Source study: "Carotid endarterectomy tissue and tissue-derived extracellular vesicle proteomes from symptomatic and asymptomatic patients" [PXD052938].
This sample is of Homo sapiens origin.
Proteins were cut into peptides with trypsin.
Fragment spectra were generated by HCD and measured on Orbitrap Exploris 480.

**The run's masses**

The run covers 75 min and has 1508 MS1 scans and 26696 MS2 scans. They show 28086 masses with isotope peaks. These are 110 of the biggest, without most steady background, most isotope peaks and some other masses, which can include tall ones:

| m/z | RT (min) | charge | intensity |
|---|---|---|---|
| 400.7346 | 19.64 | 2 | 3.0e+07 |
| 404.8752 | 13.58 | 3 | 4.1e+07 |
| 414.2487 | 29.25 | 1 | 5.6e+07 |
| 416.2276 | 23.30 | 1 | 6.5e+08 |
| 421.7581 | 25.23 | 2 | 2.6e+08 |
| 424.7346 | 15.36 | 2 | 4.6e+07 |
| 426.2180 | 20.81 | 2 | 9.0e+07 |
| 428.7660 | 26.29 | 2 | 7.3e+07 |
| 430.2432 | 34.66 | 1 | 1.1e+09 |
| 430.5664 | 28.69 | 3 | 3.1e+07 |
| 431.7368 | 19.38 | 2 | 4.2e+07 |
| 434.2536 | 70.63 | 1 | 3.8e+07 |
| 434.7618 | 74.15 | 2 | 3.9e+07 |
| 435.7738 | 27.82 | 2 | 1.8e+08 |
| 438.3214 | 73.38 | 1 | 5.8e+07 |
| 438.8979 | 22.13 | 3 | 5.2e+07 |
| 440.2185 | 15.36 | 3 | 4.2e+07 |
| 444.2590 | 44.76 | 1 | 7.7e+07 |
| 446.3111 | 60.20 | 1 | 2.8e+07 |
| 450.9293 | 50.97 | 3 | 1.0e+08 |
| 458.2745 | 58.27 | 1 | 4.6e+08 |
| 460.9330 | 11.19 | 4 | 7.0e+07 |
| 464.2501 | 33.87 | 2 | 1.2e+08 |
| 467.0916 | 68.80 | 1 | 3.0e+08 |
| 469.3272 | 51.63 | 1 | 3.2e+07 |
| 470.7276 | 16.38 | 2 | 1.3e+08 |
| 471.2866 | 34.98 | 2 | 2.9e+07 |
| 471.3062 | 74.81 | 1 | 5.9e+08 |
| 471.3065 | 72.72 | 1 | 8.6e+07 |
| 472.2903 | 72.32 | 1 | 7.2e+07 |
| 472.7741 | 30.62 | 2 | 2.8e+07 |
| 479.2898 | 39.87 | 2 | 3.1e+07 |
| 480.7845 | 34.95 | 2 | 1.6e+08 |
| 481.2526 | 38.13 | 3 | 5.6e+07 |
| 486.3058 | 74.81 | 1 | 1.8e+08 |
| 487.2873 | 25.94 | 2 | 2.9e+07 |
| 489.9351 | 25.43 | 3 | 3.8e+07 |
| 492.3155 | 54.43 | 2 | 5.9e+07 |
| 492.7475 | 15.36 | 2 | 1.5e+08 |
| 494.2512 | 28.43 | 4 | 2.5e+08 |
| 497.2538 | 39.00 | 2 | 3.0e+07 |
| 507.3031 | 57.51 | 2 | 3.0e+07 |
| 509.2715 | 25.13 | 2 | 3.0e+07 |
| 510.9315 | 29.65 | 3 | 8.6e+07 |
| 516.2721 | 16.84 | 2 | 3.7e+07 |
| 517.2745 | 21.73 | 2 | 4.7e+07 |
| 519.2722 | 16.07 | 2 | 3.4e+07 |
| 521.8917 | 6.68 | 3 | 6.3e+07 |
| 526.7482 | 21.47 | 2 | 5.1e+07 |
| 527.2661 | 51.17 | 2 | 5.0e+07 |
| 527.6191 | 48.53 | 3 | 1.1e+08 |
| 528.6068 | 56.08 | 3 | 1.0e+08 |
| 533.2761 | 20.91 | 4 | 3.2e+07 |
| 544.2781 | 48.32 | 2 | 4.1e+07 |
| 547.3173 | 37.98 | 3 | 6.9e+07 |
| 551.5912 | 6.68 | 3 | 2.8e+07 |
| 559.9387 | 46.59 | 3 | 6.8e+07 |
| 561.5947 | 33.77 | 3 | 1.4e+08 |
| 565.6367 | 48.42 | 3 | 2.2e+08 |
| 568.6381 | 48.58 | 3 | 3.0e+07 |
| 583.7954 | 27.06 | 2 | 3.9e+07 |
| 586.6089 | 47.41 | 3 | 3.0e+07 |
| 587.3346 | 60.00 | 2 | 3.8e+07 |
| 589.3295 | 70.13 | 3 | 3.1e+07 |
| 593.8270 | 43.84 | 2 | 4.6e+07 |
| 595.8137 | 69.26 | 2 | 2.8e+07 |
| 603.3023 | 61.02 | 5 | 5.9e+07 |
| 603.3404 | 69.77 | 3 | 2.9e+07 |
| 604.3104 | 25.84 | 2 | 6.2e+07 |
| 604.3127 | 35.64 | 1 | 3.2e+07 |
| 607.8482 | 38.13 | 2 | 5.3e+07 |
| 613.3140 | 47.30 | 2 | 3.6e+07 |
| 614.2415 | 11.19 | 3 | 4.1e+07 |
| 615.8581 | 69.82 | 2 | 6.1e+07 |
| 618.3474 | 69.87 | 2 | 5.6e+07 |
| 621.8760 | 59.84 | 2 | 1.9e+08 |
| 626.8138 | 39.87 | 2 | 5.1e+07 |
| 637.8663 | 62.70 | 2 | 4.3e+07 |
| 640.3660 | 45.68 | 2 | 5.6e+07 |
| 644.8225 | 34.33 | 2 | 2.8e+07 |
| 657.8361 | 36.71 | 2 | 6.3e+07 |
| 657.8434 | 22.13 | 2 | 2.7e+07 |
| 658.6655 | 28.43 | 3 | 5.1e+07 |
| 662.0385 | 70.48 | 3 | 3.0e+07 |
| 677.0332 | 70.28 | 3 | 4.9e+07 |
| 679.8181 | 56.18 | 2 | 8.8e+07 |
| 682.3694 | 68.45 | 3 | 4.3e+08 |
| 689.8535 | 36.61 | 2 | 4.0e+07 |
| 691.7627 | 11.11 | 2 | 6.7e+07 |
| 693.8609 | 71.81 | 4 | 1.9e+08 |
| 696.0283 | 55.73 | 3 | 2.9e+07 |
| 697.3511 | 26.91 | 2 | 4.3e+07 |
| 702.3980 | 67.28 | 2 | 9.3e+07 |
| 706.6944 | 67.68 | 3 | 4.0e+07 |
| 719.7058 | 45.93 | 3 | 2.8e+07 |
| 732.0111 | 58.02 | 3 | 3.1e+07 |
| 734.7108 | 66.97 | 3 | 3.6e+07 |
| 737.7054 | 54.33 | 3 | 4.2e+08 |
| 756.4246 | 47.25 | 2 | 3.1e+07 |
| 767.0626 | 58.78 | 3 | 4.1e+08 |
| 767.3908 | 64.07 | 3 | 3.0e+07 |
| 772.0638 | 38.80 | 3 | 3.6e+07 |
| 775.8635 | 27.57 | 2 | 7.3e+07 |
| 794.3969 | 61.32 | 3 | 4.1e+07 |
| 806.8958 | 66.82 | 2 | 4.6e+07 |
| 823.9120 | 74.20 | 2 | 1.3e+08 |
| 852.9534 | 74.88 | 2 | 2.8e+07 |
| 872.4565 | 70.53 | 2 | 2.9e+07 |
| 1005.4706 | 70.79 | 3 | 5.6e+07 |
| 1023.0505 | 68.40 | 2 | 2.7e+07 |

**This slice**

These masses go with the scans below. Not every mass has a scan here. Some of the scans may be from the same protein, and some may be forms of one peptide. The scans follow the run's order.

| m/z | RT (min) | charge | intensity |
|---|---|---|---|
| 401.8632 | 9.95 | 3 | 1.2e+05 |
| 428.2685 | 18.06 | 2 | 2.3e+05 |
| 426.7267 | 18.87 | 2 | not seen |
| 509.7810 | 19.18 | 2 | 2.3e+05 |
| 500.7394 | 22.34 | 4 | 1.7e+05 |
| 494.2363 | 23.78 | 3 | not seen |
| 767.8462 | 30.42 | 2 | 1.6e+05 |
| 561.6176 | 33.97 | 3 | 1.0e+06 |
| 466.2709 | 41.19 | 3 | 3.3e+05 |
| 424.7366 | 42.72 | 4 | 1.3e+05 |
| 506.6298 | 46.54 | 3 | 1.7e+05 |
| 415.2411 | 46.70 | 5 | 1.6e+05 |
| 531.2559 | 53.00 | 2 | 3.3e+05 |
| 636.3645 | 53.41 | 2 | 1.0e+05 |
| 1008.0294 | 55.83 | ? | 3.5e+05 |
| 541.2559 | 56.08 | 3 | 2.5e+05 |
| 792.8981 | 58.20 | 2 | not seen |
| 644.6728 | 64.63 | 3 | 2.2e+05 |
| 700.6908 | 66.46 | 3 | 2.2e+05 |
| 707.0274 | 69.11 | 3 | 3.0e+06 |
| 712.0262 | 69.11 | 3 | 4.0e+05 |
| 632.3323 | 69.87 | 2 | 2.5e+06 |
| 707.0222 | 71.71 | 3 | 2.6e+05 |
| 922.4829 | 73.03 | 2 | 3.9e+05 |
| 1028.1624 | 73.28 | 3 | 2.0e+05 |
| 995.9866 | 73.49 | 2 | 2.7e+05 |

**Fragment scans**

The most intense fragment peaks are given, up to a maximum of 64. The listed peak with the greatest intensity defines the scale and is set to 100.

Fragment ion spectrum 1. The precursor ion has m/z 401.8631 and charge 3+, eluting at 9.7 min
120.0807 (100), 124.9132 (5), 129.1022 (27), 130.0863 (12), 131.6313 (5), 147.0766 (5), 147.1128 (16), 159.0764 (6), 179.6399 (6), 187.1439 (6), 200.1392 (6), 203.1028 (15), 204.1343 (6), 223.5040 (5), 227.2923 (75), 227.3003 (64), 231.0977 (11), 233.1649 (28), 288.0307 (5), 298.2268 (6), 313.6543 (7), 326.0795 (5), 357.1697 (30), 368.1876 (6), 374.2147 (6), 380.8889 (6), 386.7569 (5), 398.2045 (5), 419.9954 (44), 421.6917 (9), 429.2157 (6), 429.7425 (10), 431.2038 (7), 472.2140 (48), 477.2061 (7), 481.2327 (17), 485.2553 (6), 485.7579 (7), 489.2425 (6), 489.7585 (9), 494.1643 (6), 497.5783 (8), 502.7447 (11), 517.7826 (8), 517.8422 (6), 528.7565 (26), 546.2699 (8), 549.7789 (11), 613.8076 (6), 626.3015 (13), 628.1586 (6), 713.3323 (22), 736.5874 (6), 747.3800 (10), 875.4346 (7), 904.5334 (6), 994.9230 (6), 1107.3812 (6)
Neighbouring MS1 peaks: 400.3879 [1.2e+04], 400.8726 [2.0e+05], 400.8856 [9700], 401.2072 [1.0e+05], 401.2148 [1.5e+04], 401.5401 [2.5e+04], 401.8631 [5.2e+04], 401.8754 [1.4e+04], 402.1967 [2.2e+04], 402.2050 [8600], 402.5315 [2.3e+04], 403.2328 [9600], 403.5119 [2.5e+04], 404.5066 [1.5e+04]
Labelled peaks: imm F 120.0807, a2+ 233.1649, y5++ 313.6543, y6++ 357.1697, y3+ 374.2147, y7++ 421.6917, y8++ 472.2140, y4+ 489.2425, y9++ 528.7565, y5+ 626.3015, y6+ 713.3323
Assignment: FLTESHDRQA (prob. 99%)

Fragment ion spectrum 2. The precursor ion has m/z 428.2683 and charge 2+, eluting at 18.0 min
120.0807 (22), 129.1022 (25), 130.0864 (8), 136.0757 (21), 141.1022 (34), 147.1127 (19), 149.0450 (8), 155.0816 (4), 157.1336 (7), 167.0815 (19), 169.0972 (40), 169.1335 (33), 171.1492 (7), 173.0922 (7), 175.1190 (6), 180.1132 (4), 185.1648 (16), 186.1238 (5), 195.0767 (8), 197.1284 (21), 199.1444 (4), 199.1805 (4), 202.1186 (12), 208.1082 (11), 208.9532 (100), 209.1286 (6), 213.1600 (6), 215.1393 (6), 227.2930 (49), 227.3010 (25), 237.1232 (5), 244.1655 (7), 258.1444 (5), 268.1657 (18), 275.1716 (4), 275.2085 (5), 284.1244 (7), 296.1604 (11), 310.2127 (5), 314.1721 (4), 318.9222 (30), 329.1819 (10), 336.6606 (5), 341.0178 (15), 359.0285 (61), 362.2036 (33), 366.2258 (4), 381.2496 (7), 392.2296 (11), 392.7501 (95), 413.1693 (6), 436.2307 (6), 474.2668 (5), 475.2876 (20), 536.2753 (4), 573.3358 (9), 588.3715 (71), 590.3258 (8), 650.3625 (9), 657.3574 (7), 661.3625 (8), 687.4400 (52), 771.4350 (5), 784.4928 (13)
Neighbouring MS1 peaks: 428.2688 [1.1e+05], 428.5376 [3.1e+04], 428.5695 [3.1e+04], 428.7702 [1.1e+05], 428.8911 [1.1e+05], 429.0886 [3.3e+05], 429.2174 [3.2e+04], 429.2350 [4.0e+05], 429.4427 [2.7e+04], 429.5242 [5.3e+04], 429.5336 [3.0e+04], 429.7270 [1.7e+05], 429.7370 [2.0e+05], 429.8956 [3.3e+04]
Labelled peaks: y1-H2O+ 129.1022, y1-NH3+ 130.0864, a2+ 141.1022, y1+ 147.1127, b2+ 169.0972, y2-NH3+ 258.1444, b3+ 268.1657, y2+ 275.1716, internal PVL 310.2127, internal ISQ 329.1819, y3+ 362.2036, b4+ 381.2496, y7++ 392.7501, y4+ 475.2876, y5+ 588.3715, y6+ 687.4400, y7+ 784.4928
Assignment: APVLISQK (prob. 99%)

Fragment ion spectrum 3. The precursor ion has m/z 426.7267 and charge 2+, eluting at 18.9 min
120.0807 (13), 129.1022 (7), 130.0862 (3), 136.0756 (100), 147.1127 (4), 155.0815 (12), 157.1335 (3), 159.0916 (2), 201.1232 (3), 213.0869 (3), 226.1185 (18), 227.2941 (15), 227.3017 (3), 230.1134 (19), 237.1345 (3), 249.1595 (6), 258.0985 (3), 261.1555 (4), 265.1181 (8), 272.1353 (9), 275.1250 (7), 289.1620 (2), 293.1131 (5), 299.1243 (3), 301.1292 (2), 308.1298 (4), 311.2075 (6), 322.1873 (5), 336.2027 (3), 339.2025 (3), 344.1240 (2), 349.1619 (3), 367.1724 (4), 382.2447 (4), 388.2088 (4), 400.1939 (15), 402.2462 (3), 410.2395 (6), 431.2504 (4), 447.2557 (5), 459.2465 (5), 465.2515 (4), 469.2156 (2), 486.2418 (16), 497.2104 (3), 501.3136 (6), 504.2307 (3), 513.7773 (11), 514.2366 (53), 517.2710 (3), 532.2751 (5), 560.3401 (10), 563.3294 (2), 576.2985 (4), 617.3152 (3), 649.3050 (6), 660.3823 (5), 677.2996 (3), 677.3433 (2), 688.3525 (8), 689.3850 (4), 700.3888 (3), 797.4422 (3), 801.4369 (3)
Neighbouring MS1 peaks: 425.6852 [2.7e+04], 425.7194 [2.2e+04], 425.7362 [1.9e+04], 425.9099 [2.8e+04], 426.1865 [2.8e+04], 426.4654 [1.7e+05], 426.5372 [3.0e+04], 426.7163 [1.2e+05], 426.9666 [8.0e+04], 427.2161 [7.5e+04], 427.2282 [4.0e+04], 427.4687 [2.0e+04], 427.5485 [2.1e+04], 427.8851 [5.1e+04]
Labelled peaks: y1-H2O+ 129.1022, y1-NH3+ 130.0862, imm Y 136.0756, y1+ 147.1127, y2+ 261.1555, a2+ 265.1181, b2+ 293.1131, y4+ 447.2557, y5+ 560.3401, y6+ 689.3850
Assignment: YEIVSNK (prob. 70%); alternatively YESVNIK (prob. 5%)

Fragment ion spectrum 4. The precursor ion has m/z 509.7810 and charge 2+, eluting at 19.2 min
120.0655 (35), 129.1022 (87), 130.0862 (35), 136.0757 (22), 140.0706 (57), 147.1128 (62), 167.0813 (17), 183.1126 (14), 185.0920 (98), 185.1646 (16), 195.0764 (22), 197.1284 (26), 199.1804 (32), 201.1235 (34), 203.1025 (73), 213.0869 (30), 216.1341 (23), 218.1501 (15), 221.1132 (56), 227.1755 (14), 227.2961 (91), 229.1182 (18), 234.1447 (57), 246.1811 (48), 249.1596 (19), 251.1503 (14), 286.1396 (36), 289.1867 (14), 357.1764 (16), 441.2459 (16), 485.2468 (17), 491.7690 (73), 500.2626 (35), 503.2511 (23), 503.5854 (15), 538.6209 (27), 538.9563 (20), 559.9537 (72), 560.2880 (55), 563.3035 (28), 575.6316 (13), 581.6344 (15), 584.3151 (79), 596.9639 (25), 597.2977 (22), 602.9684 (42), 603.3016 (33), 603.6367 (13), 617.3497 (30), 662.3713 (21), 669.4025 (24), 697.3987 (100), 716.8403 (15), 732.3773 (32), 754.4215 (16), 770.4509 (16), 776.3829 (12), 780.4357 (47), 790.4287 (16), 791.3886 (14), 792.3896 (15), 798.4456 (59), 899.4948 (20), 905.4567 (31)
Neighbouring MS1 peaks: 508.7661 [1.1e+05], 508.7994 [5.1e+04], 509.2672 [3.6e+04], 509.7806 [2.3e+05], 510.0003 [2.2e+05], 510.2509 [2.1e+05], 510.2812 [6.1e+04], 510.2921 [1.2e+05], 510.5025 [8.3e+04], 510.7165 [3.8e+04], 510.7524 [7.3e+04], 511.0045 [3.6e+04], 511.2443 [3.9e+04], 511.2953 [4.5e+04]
Labelled peaks: y1+ 120.0655, y2-H2O+ 203.1025, y2+ 221.1132, b8-H2O++ 441.2459, b4+ 485.2468, b5+ 584.3151, a6+ 669.4025, b6+ 697.3987, a7+ 770.4509, b7-H2O+ 780.4357, b7+ 798.4456, b8+ 899.4948
Assignment: NRDVVLTTT (prob. 99%)

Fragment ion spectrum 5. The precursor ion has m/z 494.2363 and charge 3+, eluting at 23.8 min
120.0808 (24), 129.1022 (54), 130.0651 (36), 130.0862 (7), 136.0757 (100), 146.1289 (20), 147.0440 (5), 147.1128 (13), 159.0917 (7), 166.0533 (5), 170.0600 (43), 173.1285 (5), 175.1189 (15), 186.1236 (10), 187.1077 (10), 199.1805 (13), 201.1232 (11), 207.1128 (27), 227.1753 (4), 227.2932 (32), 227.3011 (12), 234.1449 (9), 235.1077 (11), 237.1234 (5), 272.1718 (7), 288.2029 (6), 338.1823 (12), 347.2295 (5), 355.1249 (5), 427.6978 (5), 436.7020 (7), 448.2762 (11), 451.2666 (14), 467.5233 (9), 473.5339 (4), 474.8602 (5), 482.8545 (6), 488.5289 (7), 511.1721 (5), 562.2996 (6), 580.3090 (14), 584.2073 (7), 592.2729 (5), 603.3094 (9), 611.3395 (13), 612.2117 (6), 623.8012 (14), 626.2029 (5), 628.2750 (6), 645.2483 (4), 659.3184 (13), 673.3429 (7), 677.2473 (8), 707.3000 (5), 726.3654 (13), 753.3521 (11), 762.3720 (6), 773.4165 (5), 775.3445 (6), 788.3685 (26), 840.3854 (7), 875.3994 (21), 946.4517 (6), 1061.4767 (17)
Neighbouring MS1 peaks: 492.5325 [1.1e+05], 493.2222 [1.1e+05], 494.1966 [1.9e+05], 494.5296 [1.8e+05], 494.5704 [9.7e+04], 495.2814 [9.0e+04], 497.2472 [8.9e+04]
Labelled peaks: y1-H2O+ 129.1022, y1-NH3+ 130.0862, imm Y 136.0757, y1+ 147.1128, a2+ 207.1128, y2+ 234.1449, b2+ 235.1077, y3+ 347.2295, y7-NH3++ 436.7020, y4+ 448.2762, b6+ 592.2729, y5+ 611.3395, y11++ 623.8012, y12++ 659.3184, y6+ 726.3654, y8+ 946.4517, y9+ 1061.4767
Assignment: YAGKDGYN[Deamidated]YTLSK (prob. 99%)

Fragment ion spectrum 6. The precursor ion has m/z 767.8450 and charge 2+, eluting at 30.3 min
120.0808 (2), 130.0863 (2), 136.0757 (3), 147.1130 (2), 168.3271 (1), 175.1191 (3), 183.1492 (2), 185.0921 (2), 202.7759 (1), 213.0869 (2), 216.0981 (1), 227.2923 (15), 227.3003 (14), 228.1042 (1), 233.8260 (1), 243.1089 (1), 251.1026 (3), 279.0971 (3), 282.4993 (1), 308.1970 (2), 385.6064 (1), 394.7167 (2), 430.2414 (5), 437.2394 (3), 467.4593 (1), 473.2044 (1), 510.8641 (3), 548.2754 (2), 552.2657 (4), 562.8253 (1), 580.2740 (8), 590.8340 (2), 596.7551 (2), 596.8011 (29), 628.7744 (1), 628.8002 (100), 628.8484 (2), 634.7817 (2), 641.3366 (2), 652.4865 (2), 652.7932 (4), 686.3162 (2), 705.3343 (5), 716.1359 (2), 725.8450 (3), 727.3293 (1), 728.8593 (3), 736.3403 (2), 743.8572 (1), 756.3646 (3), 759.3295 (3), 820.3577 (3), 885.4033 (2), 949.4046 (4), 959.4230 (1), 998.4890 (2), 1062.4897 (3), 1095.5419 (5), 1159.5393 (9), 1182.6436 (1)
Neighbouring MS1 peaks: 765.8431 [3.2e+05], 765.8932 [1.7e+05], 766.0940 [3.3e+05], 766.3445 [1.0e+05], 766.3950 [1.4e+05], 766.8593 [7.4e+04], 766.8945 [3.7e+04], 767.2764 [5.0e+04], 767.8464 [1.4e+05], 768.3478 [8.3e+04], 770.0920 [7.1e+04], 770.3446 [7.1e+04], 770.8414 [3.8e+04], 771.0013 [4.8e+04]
Labelled peaks: imm Y 136.0757, y1+ 175.1191, internal PS 185.0921, internal DP 213.0869, a2+ 251.1026, b2+ 279.0971, internal PPL 308.1970, y4+ 430.2414, internal PPLE 437.2394, b4+ 473.2044, y11-CH4SO++ 548.2754, internal PPLED 552.2657, y11++ 580.2740, y12-CH4SO++ 596.8011, y12++ 628.8002, y7-CH4SO+ 641.3366, y13++ 686.3162, y7+ 705.3343, y8-CH4SO+ 756.3646, parent-NH3++ 759.3295, y8+ 820.3577, y9-CH4SO+ 885.4033, y9+ 949.4046, y10-CH4SO+ 998.4890, y10+ 1062.4897, y11-CH4SO+ 1095.5419, y11+ 1159.5393
Assignment: YDPPLEDGAM[Oxidation]PSAR (prob. 99%)

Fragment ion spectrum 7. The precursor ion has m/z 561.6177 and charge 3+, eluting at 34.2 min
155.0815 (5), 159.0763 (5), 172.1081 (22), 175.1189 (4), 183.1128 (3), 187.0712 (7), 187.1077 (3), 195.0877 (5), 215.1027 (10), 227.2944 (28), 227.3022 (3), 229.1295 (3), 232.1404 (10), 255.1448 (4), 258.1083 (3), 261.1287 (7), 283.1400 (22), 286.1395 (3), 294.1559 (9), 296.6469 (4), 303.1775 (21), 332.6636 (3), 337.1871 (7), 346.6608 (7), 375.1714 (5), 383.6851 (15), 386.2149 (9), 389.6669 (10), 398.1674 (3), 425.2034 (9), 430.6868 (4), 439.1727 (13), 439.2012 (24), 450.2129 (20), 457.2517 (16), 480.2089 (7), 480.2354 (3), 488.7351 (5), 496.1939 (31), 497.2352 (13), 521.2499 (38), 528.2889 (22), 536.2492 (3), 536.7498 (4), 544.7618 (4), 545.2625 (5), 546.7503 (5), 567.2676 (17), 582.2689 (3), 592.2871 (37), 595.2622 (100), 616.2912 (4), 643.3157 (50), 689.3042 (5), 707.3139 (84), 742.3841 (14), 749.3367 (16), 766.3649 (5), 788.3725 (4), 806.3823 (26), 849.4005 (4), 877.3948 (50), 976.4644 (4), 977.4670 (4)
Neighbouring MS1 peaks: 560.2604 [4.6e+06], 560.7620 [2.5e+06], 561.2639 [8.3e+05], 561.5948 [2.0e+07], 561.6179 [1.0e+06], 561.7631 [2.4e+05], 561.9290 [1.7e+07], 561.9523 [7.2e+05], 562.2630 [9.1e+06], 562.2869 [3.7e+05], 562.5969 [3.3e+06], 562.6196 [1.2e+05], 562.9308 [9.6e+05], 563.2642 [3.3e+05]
Labelled peaks: -
Assignment: no confident match

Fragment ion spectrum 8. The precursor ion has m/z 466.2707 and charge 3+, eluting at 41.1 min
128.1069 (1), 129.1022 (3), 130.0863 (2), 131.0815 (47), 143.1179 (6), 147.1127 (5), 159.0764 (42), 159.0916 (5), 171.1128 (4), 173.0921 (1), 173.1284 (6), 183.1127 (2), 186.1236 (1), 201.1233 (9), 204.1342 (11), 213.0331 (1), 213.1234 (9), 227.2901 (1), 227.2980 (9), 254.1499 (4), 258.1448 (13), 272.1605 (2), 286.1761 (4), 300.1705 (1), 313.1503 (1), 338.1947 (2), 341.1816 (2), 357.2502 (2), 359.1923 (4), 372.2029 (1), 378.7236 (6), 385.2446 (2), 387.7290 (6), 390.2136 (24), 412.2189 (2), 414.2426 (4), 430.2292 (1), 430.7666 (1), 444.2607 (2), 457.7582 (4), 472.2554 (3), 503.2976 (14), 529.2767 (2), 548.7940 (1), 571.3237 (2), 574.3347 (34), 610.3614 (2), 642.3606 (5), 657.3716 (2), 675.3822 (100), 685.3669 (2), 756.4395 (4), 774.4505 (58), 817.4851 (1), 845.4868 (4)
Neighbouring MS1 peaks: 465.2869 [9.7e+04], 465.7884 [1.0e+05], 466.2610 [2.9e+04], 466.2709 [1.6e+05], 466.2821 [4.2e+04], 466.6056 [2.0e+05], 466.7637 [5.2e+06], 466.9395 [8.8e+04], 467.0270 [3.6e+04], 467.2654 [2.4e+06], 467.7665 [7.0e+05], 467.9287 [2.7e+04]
Labelled peaks: y1-H2O+ 129.1022, y1-NH3+ 130.0863, a2+ 143.1179, y1+ 147.1127, b2+ 171.1128, y9-NH3++ 548.7940, y11-CH4SO++ 610.3614, y11++ 642.3606
Assignment: LGLQNM[Oxidation]HLLTLK (prob. 35%)

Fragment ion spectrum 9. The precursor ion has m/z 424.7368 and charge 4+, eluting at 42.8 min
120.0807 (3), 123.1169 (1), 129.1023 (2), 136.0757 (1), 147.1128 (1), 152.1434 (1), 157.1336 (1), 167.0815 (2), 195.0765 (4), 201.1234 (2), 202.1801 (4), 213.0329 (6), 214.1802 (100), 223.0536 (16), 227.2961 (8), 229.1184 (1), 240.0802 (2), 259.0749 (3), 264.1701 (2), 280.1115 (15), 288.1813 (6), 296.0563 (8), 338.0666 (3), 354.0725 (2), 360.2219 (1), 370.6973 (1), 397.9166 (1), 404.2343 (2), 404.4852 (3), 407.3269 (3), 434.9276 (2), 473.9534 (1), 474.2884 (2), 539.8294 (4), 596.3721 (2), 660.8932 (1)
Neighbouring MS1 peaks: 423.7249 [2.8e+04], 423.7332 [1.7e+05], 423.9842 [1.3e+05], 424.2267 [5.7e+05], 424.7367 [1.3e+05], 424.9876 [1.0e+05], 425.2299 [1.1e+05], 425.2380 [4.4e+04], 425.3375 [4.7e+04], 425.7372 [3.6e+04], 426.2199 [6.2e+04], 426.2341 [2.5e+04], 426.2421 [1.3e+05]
Labelled peaks: imm F 120.0807, y1-H2O+ 129.1023, y1+ 147.1128, b2-H2O+ 259.0749, y5++ 288.1813, y9+++ 360.2219, y10+++ 397.9166, y12+++ 473.9534, y9++ 539.8294, y10++ 596.3721, y11++ 660.8932
Assignment: EM[Oxidation]VELPLRHPALFK (prob. 90%)

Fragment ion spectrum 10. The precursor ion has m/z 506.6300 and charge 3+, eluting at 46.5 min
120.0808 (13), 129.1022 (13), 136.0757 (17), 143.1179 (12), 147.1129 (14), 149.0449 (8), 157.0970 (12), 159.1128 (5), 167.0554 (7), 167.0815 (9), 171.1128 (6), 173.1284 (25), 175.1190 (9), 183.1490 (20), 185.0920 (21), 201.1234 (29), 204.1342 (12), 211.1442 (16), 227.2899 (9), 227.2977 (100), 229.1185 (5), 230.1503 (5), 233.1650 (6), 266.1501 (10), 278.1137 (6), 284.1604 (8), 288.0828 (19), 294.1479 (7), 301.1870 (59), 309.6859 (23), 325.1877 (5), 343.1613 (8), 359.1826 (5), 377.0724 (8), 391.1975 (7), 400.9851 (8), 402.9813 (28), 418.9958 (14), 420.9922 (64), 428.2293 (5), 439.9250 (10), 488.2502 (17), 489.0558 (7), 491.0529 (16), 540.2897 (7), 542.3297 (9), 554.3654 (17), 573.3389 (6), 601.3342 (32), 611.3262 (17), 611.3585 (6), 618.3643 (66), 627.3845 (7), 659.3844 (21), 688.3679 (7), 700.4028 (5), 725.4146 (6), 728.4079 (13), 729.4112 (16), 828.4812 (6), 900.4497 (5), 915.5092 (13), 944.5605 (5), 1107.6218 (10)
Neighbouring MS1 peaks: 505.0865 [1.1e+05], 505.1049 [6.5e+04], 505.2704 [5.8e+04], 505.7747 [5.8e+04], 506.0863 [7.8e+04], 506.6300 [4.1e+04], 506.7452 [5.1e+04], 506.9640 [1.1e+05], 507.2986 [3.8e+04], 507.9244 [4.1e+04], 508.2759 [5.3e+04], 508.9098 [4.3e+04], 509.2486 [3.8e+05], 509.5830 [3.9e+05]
Labelled peaks: y1-H2O+ 129.1022, imm Y 136.0757, y1+ 147.1129, a2+ 173.1284, b2+ 201.1234, y2-CH4SO+ 230.1503, y2+ 294.1479, y5++ 309.6859, internal IYN 391.1975, y11+++ 439.9250, internal PIYN 488.2502, y5-CH4SO+ 554.3654, y5-NH3+ 601.3342, y5+ 618.3643, y11-CH4SO++ 627.3845, y11++ 659.3844, b6+ 688.3679, y6-NH3+ 700.4028, y8+ 944.5605, y9+ 1107.6218
Assignment: LSPIYNLVPVKM[Oxidation]K (prob. 99%)

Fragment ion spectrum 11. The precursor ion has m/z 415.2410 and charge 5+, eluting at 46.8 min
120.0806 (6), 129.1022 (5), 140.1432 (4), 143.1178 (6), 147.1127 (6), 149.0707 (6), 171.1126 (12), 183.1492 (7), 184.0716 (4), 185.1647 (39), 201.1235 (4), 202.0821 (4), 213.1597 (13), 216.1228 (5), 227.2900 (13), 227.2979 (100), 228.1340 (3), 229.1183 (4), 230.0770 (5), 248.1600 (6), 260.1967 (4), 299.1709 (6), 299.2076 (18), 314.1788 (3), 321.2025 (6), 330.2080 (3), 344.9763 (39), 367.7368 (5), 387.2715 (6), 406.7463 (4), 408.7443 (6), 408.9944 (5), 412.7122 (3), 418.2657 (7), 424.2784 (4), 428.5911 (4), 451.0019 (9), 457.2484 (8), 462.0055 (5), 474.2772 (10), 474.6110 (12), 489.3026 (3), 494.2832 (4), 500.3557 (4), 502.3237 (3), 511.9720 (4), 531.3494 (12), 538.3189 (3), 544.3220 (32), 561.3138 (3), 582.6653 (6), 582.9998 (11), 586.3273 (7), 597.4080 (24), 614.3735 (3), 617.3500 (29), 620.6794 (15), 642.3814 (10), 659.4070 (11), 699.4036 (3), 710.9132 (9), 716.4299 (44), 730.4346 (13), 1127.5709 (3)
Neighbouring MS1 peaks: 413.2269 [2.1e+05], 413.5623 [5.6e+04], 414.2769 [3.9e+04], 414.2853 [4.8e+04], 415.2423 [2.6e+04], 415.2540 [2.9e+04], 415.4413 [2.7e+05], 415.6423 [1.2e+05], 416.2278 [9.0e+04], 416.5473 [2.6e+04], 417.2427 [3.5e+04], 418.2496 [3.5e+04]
Labelled peaks: a2+ 185.1647, b2+ 213.1597, y5++ 299.2076, y6++ 367.7368, y3+ 387.2715, y7++ 424.2784, y11+++ 428.5911, y12+++ 474.2772, y12+++ isotope 474.6110, y4+ 500.3557, y13+++ 511.9720, y14+++ 544.3220, y15+++ 582.6653, y15+++ isotope 582.9998, y5+ 597.4080, y16+++ 620.6794, y11++ 642.3814, y12++ 710.9132
Assignment: VINDPIHGHIELHPLLVR (prob. 99%)

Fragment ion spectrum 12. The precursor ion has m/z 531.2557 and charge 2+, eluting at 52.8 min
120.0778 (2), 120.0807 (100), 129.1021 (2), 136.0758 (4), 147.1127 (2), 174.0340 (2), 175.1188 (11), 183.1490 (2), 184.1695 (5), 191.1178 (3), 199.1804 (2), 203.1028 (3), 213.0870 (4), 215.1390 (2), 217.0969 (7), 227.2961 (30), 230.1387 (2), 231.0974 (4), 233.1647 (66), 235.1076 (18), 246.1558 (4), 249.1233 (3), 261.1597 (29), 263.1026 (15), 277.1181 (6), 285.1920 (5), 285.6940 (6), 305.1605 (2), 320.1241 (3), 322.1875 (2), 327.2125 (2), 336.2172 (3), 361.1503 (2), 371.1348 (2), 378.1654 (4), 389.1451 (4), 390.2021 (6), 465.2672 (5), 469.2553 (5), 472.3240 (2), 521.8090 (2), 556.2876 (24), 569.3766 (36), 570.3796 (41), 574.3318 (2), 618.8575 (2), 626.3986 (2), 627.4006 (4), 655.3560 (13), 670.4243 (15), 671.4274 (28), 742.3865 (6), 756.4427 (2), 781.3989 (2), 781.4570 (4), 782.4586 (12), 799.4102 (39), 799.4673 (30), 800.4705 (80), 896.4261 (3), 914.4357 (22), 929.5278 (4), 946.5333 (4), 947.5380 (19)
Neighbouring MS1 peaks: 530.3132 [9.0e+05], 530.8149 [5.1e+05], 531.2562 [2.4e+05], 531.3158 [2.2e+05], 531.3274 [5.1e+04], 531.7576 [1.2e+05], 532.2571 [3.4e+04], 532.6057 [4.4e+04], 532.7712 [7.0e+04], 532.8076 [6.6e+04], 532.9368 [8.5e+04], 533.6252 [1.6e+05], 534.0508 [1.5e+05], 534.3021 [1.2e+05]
Labelled peaks: imm F 120.0807, y1+ 175.1188, a2+ 235.1076, b2+ 263.1026, y2-NH3+ 305.1605, b3+ 320.1241, y2+ 322.1875, b4-H2O+ 389.1451, y3+ 469.2553, y4+ 556.2876, y5+ 655.3560, y6+ 742.3865, y7-H2O+ 781.3989, y7+ 799.4102, y8-H2O+ 896.4261, y8+ 914.4357
Assignment: FN[Deamidated]GSVSFFR (prob. 99%)

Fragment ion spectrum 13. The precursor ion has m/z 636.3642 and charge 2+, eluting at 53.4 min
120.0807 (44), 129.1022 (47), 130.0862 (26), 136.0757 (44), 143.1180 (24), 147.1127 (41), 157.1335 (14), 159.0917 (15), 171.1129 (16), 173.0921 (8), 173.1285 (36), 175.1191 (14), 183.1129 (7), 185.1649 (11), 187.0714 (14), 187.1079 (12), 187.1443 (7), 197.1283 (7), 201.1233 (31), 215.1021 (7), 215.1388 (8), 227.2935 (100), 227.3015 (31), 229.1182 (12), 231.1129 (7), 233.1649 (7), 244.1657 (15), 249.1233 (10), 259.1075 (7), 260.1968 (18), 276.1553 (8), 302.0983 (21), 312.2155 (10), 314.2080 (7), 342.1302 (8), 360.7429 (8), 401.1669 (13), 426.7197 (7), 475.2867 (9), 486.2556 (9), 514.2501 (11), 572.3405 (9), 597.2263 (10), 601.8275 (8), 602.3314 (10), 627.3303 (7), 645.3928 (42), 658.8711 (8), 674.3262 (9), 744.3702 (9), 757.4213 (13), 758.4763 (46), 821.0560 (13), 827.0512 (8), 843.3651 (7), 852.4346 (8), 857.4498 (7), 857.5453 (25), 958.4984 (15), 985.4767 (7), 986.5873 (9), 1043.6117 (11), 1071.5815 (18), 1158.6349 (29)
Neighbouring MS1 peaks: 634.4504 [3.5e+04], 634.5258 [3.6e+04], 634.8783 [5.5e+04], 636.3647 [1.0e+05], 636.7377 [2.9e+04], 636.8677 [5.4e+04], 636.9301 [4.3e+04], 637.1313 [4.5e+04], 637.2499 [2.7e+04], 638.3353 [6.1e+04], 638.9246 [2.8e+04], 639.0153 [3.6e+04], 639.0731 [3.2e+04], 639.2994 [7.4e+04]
Labelled peaks: y1-H2O+ 129.1022, y1-NH3+ 130.0862, y1+ 147.1127, a2+ 201.1233, b2+ 229.1182, y2+ 260.1968, internal DGE 302.0983, internal DGEV 401.1669, y4+ 475.2867, a5+ 486.2556, b5+ 514.2501, b6+ 627.3303, y6+ 645.3928, y7+ 758.4763, y8+ 857.5453, y9+ 986.5873, y10+ 1043.6117, y11+ 1158.6349
Assignment: LDGEVIGINTLK (prob. 99%)

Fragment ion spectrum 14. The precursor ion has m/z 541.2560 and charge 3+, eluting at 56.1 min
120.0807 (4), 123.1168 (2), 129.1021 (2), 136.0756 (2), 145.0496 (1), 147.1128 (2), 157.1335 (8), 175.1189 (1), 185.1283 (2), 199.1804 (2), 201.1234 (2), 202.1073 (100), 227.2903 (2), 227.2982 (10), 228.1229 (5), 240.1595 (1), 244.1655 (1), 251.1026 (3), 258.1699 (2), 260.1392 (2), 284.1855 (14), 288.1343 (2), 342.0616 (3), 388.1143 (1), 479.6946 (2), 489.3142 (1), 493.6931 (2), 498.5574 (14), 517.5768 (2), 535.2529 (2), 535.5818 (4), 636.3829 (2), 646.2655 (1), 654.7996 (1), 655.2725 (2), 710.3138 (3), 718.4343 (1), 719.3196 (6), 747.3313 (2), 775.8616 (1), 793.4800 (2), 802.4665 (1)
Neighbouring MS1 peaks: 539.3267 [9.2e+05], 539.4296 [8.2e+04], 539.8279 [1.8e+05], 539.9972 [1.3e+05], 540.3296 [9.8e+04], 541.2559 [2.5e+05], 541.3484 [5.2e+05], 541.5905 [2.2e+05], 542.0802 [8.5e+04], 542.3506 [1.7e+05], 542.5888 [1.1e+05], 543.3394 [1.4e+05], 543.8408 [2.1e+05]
Labelled peaks: imm F 120.0807, y1-H2O+ 129.1021, imm Y 136.0756, y1+ 147.1128, a2+ 157.1335, b2+ 185.1283, y4+ 489.3142, y12+++ 517.5768, parent-H2O+++ 535.2529, parent-NH3+++ 535.5818, y5+ 636.3829, y10++ 654.7996, y11-H2O++ 710.3138, y11++ 719.3196, y12++ 775.8616
Assignment: AIEDYINEFSVRK + a calcium ion in place of two protons (+37.947 Da) (site open) (prob. 75%)

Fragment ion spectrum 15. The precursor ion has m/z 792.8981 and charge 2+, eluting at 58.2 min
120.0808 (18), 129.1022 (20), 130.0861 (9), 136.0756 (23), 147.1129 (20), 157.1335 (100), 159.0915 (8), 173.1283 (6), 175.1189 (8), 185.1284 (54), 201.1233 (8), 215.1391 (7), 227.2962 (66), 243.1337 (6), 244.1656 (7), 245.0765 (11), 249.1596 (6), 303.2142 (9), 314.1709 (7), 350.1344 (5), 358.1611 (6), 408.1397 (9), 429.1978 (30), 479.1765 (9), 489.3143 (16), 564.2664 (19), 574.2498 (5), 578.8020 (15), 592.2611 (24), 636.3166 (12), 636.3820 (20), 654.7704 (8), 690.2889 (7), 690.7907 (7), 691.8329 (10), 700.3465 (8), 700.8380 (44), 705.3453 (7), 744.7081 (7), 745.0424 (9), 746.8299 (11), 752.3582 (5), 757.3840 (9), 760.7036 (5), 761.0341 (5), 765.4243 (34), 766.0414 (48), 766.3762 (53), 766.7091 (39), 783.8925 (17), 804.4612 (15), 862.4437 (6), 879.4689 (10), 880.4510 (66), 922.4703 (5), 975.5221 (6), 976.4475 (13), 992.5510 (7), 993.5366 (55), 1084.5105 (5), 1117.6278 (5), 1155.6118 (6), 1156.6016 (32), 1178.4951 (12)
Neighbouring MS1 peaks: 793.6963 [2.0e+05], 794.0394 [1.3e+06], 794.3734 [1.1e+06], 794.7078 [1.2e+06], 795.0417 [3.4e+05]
Labelled peaks: imm F 120.0808, y1-H2O+ 129.1022, y1-NH3+ 130.0861, imm Y 136.0756, y1+ 147.1129, a2+ 157.1335, b2+ 185.1284, internal IE-CO 215.1391, internal IE 243.1337, internal ED 245.0765, y2+ 303.2142, b3+ 314.1709, internal IED 358.1611, internal EDY 408.1397, b4+ 429.1978, internal N[Deamidated]EFS 479.1765, y4+ 489.3143, a5+ 564.2664, b5-H2O+ 574.2498, y9++ 578.8020, b5+ 592.2611, y10++ 636.3166, y5+ 636.3820, y11-H2O++ 691.8329, y11++ 700.8380, b6+ 705.3453, y12++ 757.3840, y6+ 765.4243, parent-H2O++ 783.8925, y7-H2O+ 862.4437, y7+ 880.4510, y8-H2O+ 975.5221, y8+ 993.5366, y9+ 1156.6016
Assignment: AIEDYIN[Deamidated]EFSVRK (prob. 99%)

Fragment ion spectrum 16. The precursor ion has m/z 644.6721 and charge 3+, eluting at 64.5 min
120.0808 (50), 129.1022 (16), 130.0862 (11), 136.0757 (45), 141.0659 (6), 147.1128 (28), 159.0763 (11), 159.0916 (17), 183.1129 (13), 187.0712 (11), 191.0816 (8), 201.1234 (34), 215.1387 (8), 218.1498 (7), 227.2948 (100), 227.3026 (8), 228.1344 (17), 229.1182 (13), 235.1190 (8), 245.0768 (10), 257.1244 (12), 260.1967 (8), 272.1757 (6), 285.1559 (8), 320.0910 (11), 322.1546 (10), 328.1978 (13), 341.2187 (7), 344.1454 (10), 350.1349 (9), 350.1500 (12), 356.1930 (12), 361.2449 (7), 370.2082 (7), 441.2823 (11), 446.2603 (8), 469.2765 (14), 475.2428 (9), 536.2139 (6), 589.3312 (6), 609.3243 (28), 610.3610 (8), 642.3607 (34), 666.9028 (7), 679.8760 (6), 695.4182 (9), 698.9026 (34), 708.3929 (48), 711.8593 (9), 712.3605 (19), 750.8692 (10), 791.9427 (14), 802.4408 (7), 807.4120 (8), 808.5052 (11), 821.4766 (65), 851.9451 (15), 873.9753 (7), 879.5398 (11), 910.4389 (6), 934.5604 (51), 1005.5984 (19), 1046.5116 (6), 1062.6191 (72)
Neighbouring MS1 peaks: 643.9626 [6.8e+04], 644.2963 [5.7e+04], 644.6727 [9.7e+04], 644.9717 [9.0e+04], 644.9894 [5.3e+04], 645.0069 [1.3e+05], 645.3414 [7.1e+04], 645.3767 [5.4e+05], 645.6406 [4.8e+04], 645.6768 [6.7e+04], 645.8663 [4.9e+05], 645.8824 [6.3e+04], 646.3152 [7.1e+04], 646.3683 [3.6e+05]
Labelled peaks: y1-H2O+ 129.1022, y1-NH3+ 130.0862, imm Y 136.0757, y1+ 147.1128, a2+ 159.0763, imm W 159.0916, b2+ 187.0712, y2+ 260.1967, b3+ 350.1349, internal LQN 356.1930, y3+ 361.2449, b4+ 536.2139, y11-CH4SO++ 610.3610, y11++ 642.3607, y12-CH4SO++ 666.9028, y12++ 698.9026, y13++ 791.9427
Assignment: GEYWLGLQNM[Oxidation]HLLTLK (prob. 90%)

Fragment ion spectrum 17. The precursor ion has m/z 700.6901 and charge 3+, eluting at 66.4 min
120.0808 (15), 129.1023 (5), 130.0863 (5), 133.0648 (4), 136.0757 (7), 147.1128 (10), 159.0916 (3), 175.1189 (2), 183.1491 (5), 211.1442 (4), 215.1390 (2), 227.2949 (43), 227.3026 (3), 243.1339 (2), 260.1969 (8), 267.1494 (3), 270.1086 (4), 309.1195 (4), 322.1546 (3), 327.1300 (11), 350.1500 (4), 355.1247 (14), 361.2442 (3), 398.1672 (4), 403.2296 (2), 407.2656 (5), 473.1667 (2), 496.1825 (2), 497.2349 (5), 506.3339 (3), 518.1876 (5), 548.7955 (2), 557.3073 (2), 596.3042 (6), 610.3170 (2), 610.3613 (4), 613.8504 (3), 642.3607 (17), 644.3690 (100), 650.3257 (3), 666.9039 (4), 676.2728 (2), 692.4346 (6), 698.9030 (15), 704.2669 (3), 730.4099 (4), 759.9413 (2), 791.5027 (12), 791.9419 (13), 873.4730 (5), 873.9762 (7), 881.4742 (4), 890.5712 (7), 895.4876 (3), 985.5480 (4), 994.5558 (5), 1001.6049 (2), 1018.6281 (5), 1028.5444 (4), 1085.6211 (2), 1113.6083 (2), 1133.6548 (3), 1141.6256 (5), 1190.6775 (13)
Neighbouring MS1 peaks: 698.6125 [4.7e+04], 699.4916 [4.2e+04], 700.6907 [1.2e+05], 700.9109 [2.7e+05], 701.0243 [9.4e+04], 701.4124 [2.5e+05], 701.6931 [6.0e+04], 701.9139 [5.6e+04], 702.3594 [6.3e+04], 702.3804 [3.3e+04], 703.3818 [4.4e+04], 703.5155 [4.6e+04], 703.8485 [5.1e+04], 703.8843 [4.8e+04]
Compared with scan 16, the neutral mass is about 168.05 Da heavier. Recurring here: scan 16's y1+, y2+, y3+, y11++, y12++ and y13++. Shifted by that mass: that scan's b2+ to 355.1247 (b4+ here), b3+ to 518.1876 (b5+ here), b4+ to 704.2669 (b6+ here).
Labelled peaks: y1-H2O+ 129.1023, y1-NH3+ 130.0863, imm Y 136.0757, y1+ 147.1128, imm W 159.0916, y2+ 260.1969, a4+ 327.1300, b4+ 355.1247, y3+ 361.2442, b5+ 518.1876, y9-NH3++ 548.7955, y9++ 557.3073, y11-CH4SO++ 610.3613, y10++ 613.8504, y11++ 642.3607, y12-CH4SO++ 666.9039, a6+ 676.2728, y12++ 698.9030, b6+ 704.2669, y13-CH4SO++ 759.9413, y13++ 791.9419, y14++ 873.4730, y14++ isotope 873.9762, y8+ 985.5480, y9+ 1113.6083
Assignment: AD[Dehydrated]GEYWLGLQNM[Oxidation]HLLTLK (prob. 55%); alternatively ADGE[Dehydrated]YWLGLQNM[Oxidation]HLLTLK (prob. 30%)

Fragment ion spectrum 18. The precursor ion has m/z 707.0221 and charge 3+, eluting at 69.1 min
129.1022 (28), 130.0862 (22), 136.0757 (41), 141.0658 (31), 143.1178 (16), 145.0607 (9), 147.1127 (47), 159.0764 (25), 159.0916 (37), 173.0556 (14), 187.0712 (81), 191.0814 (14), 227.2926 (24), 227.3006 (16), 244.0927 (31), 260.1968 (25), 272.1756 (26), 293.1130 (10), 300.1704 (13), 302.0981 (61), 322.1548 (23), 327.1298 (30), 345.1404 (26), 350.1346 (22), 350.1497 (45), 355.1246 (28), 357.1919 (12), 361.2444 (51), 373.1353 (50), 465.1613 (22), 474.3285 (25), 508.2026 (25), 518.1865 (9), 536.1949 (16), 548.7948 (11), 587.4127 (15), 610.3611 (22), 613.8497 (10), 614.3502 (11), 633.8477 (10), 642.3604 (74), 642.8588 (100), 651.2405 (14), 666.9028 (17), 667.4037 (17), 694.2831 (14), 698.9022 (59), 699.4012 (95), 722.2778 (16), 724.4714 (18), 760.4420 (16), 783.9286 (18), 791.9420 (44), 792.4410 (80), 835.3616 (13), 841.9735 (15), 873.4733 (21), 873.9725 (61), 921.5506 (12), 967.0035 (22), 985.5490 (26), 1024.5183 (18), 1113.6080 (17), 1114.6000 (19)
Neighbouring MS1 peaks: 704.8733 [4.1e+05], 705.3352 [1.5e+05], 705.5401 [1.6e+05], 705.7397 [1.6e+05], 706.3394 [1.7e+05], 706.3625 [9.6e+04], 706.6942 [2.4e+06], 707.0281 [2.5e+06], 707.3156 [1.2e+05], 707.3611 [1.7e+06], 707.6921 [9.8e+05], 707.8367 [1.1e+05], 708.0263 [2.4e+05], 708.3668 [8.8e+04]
Relative to scan 16, this peptide measures about 187.05 Da heavier. The peaks in common include that scan's y1+, y2+ and y3+. Shifted by that mass, divided by the ion's charge: that scan's y12++ to 792.4410 (y13++ here).
Labelled peaks: y1-H2O+ 129.1022, y1-NH3+ 130.0862, imm Y 136.0757, internal DG-CO 145.0607, y1+ 147.1127, a2+ 159.0764, imm W 159.0916, internal DG 173.0556, b2+ 187.0712, b3+ 244.0927, y2+ 260.1968, internal WL-CO 272.1756, internal EY 293.1130, internal WL 300.1704, internal DGE 302.0981, internal YW-CO 322.1548, a4+ 345.1404, internal GEY 350.1346, internal YW 350.1497, b4-H2O+ 355.1246, internal WLG 357.1919, y3+ 361.2444, b4+ 373.1353, internal DGEY 465.1613, y4+ 474.3285, a5+ 508.2026, b5-H2O+ 518.1865, b5+ 536.1949, y9-H2O++ 548.7948, y5+ 587.4127, y11-H2O++ 633.8477, y11++ 642.8588, a6+ 694.2831, y12++ 699.4012, b6+ 722.2778, y6+ 724.4714, y13-NH3++ 783.9286, y13++ 792.4410, b7+ 835.3616, y14++ 873.9725, y8-CH4SO+ 921.5506, y16++ 967.0035, y8+ 985.5490, y17++ 1024.5183, y9+ 1114.6000
Assignment: ADGEYWLGLQ[Deamidated]NM[Oxidation]HLLTLK (prob. 65%); alternatively ADGEYWLGLQNM[Oxidation]HLLTLK via the M+1 peak (prob. 15%); alternatively ADGEYWLGLQN[Deamidated]M[Oxidation]HLLTLK (prob. 5%)

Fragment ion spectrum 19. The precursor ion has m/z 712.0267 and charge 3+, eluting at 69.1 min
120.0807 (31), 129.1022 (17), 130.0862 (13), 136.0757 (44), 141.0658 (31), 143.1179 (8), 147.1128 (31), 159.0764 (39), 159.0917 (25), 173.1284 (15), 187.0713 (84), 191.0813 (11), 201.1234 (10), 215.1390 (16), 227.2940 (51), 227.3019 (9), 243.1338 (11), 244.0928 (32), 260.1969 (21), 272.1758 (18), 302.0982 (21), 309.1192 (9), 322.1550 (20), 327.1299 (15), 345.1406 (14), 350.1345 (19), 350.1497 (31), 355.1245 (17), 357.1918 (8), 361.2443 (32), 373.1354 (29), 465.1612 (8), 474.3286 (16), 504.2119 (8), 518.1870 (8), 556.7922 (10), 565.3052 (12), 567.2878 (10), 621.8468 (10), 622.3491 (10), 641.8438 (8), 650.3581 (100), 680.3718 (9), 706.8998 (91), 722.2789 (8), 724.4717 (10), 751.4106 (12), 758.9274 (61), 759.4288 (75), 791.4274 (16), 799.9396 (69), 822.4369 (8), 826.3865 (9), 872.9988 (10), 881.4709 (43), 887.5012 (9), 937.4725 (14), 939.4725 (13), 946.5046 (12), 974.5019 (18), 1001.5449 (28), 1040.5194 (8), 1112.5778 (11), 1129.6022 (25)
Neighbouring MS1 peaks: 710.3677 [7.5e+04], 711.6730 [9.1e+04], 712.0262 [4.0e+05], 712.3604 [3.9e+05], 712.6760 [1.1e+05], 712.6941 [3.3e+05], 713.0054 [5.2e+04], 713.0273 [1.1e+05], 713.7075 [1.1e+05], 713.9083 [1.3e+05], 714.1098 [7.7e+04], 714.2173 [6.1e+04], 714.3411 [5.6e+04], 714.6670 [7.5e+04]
Against scan 16, this peptide measures about 202.06 Da heavier. Shared peaks include scan 16's y1+, y2+ and y3+. Moved by the same mass, divided by the ion's charge: that scan's y12++ to 799.9396 (y13++ here).
Labelled peaks: y1-H2O+ 129.1022, y1-NH3+ 130.0862, imm Y 136.0757, y1+ 147.1128, a2+ 159.0764, imm W 159.0917, b2+ 187.0713, internal LT 215.1390, b3+ 244.0928, y2+ 260.1969, internal DGE 302.0982, internal YW-CO 322.1550, a4+ 345.1406, internal GEY 350.1345, internal YW 350.1497, b4-H2O+ 355.1245, internal WLG 357.1918, y3+ 361.2443, b4+ 373.1354, internal DGEY 465.1612, y4+ 474.3286, b5-H2O+ 518.1870, y9-NH3++ 556.7922, y9++ 565.3052, y10++ 621.8468, y10++ isotope 622.3491, y11-NH3++ 641.8438, y11++ 650.3581, y12++ 706.8998, b6+ 722.2789, y6+ 724.4717, y13-NH3++ 791.4274, y13++ 799.9396, y14++ 881.4709, y7+ 887.5012, y15-NH3++ 937.4725, y16++ 974.5019, y8+ 1001.5449, y9-NH3+ 1112.5778, y9+ 1129.6022
Assignment: ADGEYWLGLQNM[Dioxidation]HLLTLK (prob. 90%)

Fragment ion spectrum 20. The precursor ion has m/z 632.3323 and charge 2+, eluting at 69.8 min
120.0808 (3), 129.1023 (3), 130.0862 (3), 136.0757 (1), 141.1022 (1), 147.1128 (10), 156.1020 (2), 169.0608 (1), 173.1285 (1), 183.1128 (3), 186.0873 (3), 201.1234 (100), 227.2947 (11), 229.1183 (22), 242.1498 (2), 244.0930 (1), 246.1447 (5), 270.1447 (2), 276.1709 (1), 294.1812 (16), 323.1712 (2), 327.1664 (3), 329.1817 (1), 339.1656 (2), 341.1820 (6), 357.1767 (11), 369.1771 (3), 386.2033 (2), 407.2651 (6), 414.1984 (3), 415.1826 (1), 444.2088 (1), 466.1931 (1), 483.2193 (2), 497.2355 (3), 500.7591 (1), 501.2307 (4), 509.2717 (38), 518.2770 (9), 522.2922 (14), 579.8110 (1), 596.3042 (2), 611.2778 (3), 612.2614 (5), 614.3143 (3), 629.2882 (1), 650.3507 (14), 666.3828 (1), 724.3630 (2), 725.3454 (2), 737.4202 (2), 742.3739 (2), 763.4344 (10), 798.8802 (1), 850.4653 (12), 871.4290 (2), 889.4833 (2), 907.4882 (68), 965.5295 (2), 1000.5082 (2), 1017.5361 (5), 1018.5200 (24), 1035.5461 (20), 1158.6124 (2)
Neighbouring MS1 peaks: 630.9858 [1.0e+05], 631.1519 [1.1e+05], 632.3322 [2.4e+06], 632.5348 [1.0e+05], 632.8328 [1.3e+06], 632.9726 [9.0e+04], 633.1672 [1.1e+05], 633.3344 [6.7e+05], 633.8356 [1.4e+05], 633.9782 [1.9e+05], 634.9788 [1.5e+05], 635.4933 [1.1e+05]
Labelled peaks: imm F 120.0808, y1-H2O+ 129.1023, y1-NH3+ 130.0862, y1+ 147.1128, internal QG 186.0873, a2+ 201.1234, b2+ 229.1183, internal IQ 242.1498, internal QD 244.0930, y2-H2O+ 276.1709, y2+ 294.1812, a3+ 329.1817, b3-H2O+ 339.1656, b3+ 357.1767, a4+ 386.2033, y3+ 407.2651, b4+ 414.1984, internal SLQD 444.2088, b5-H2O+ 483.2193, b5+ 501.2307, y9-H2O++ 509.2717, y9++ 518.2770, y4+ 522.2922, b6-H2O+ 596.3042, b6+ 614.3143, y5+ 650.3507, b7-H2O+ 724.3630, b7-NH3+ 725.3454, b7+ 742.3739, y6+ 763.4344, y7+ 850.4653, y8-H2O+ 889.4833, y8+ 907.4882, y9-H2O+ 1017.5361, y9-NH3+ 1018.5200, y9+ 1035.5461
Assignment: DIQGSLQDIFK (prob. 99%)
Probable second peptide in the scan: DLADLAAYTALK, charge 2, m/z 632.84; its peaks: b4+ 415.1826, y6+ 666.3828, y7+ 737.4202, y9+ 965.5295

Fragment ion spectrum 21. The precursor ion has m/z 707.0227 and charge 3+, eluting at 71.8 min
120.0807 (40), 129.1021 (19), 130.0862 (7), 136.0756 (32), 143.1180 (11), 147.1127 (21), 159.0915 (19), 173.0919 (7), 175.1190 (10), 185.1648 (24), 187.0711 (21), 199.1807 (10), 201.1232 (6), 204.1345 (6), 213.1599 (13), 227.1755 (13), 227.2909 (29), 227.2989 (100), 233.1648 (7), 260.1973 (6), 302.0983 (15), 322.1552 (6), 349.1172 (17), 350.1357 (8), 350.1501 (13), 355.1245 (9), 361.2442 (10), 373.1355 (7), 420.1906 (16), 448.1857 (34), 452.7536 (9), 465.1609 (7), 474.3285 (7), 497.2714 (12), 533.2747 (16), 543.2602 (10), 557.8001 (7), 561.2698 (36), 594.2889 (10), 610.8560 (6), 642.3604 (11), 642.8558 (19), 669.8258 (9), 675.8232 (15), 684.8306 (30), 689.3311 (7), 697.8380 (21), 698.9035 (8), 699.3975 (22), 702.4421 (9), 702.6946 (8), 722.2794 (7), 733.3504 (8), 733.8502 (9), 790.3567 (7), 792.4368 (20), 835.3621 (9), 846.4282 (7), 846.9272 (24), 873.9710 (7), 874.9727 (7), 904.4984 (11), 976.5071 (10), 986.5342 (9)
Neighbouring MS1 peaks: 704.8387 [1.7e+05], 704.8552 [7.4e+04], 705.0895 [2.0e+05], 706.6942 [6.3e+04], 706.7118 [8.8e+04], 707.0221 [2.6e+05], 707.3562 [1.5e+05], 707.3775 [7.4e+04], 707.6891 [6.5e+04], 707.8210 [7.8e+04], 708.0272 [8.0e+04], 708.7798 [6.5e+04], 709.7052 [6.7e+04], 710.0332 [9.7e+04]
Relative to scan 16, this peptide measures about 187.05 Da heavier. Recurring here: scan 16's y1+, y2+ and y3+. Shifted by that mass, divided by the ion's charge: that scan's y12++ to 792.4368 (y13++ here).
Labelled peaks: y1-H2O+ 129.1021, y1-NH3+ 130.0862, imm Y 136.0756, y1+ 147.1127, imm W 159.0915, b2+ 187.0711, y2+ 260.1973, internal DGE 302.0983, internal GEY 350.1357, b4-H2O+ 355.1245, y3+ 361.2442, b4+ 373.1355, internal DGEY 465.1609, y4+ 474.3285, y9++ 557.8001, y11-CH4SO++ 610.8560, y11++ 642.8558, y12++ 699.3975, b6+ 722.2794, y13++ 792.4368, b7+ 835.3621, y14++ 873.9710, y8+ 986.5342
Assignment: ADGEYWLGLQN[Deamidated]M[Oxidation]HLLTLK (prob. 90%)

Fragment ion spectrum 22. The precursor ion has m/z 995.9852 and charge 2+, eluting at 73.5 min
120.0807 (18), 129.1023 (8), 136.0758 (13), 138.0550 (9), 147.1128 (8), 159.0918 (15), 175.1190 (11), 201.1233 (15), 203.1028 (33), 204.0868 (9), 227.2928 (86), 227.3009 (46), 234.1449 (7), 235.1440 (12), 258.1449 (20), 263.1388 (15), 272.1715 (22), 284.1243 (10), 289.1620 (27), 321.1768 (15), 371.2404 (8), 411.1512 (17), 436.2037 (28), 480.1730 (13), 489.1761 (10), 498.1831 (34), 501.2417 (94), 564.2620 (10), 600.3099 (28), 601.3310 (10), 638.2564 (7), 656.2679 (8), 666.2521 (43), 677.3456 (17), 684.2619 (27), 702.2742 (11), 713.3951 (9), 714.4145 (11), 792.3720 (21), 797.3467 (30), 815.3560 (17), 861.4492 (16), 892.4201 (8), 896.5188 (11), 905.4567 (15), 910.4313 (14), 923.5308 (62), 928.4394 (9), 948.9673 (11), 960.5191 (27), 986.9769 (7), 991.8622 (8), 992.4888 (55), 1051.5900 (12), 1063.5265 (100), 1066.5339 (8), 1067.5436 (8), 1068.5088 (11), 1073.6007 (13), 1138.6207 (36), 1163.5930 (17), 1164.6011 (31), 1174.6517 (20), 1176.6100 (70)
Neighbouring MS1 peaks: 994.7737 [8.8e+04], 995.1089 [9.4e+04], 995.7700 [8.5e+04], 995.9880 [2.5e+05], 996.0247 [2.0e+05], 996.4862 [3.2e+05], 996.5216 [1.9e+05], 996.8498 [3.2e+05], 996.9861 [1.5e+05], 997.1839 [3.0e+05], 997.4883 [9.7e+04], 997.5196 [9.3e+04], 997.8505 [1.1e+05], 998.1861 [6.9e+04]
Labelled peaks: y1-H2O+ 129.1023, y1+ 147.1128, imm W 159.0918, y2+ 234.1449, y3+ 321.1768, b4-H2O+ 411.1512, y4+ 436.2037, b5-H2O+ 498.1831, y5+ 564.2620, y6+ 677.3456, b6-H2O+ 684.2619, b6+ 702.2742, y7+ 792.3720, b7-H2O+ 797.3467, b7+ 815.3560, y8+ 905.4567, b8-H2O+ 910.4313, b8+ 928.4394, parent-H2O++ 986.9769, y9+ 992.4888, y10+ 1063.5265, b10-H2O+ 1068.5088, y11+ 1176.6100
Assignment: EPSDSWLIASLDLQN[Deamidated]SSK (prob. 98%)

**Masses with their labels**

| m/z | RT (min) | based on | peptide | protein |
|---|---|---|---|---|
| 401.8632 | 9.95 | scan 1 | FLTESHDRQA | HTRA1 |
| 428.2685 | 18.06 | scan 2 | APVLISQK | C9 (or a close relative) |
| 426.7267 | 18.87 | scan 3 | YEIVSNK (uncertain) | SAMHD1, if the peptide is right |
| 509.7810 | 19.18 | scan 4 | NRDVVLTTT | C9 |
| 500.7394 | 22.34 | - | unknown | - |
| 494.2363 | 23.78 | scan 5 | YAGKDGYN[Deamidated]YTLSK | S100A11 |
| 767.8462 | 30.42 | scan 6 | YDPPLEDGAM[Oxidation]PSAR | CAPZB |
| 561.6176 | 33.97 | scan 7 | unknown | - |
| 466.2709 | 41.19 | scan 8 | LGLQNM[Oxidation]HLLTLK (only a guess) | MFAP4, if the peptide is right |
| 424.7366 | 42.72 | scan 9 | EM[Oxidation]VELPLRHPALFK | VCP |
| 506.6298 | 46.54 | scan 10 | LSPIYNLVPVKM[Oxidation]K | C9 |
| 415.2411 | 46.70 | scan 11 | VINDPIHGHIELHPLLVR | SAMHD1 |
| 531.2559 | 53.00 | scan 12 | FN[Deamidated]GSVSFFR | MFAP4 |
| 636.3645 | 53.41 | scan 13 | LDGEVIGINTLK | HTRA1 (or a close relative) |
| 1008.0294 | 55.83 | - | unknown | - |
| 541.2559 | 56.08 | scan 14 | AIEDYINEFSVRK plus a calcium ion in place of two protons (+37.947 Da), site not determined (uncertain) | C9, if the peptide is right |
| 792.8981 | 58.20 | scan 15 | AIEDYIN[Deamidated]EFSVRK | C9 |
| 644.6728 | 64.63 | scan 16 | GEYWLGLQNM[Oxidation]HLLTLK | MFAP4 |
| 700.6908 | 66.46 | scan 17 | AD[Dehydrated]GEYWLGLQNM[Oxidation]HLLTLK (site uncertain) | MFAP4 |
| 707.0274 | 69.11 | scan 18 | ADGEYWLGLQ[Deamidated]NM[Oxidation]HLLTLK (modification uncertain) | MFAP4 |
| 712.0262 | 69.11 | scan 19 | ADGEYWLGLQNM[Dioxidation]HLLTLK | MFAP4 |
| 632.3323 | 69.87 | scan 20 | DIQGSLQDIFK | CDH13 |
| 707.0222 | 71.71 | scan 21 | ADGEYWLGLQN[Deamidated]M[Oxidation]HLLTLK | MFAP4 |
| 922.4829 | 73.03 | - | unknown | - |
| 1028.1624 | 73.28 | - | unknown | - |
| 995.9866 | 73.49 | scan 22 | EPSDSWLIASLDLQN[Deamidated]SSK | MAMDC2 |

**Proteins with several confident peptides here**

- Scans 1 and 13: 2 peptides of Serine protease HTRA1 (HTRA1, Q92743). These scans cover residues 335-346 and 363-372 of its 480 residues. 1 of the peptides could also come from a close relative.
- Scans 2, 4, 10 and 15: 4 peptides of Complement component C9 (C9, P02748). These scans cover residues 310-318, 465-485 and 497-509 of its 559 residues. 1 of the peptides could also come from a close relative. Scan 14 may belong here too.
- Scans 12, 16, 17, 18, 19 and 21: 3 peptides of Microfibril-associated glycoprotein 4 (MFAP4, P55083). These scans cover residues 86-94 and 106-123 of its 255 residues. Scan 8 may belong here too.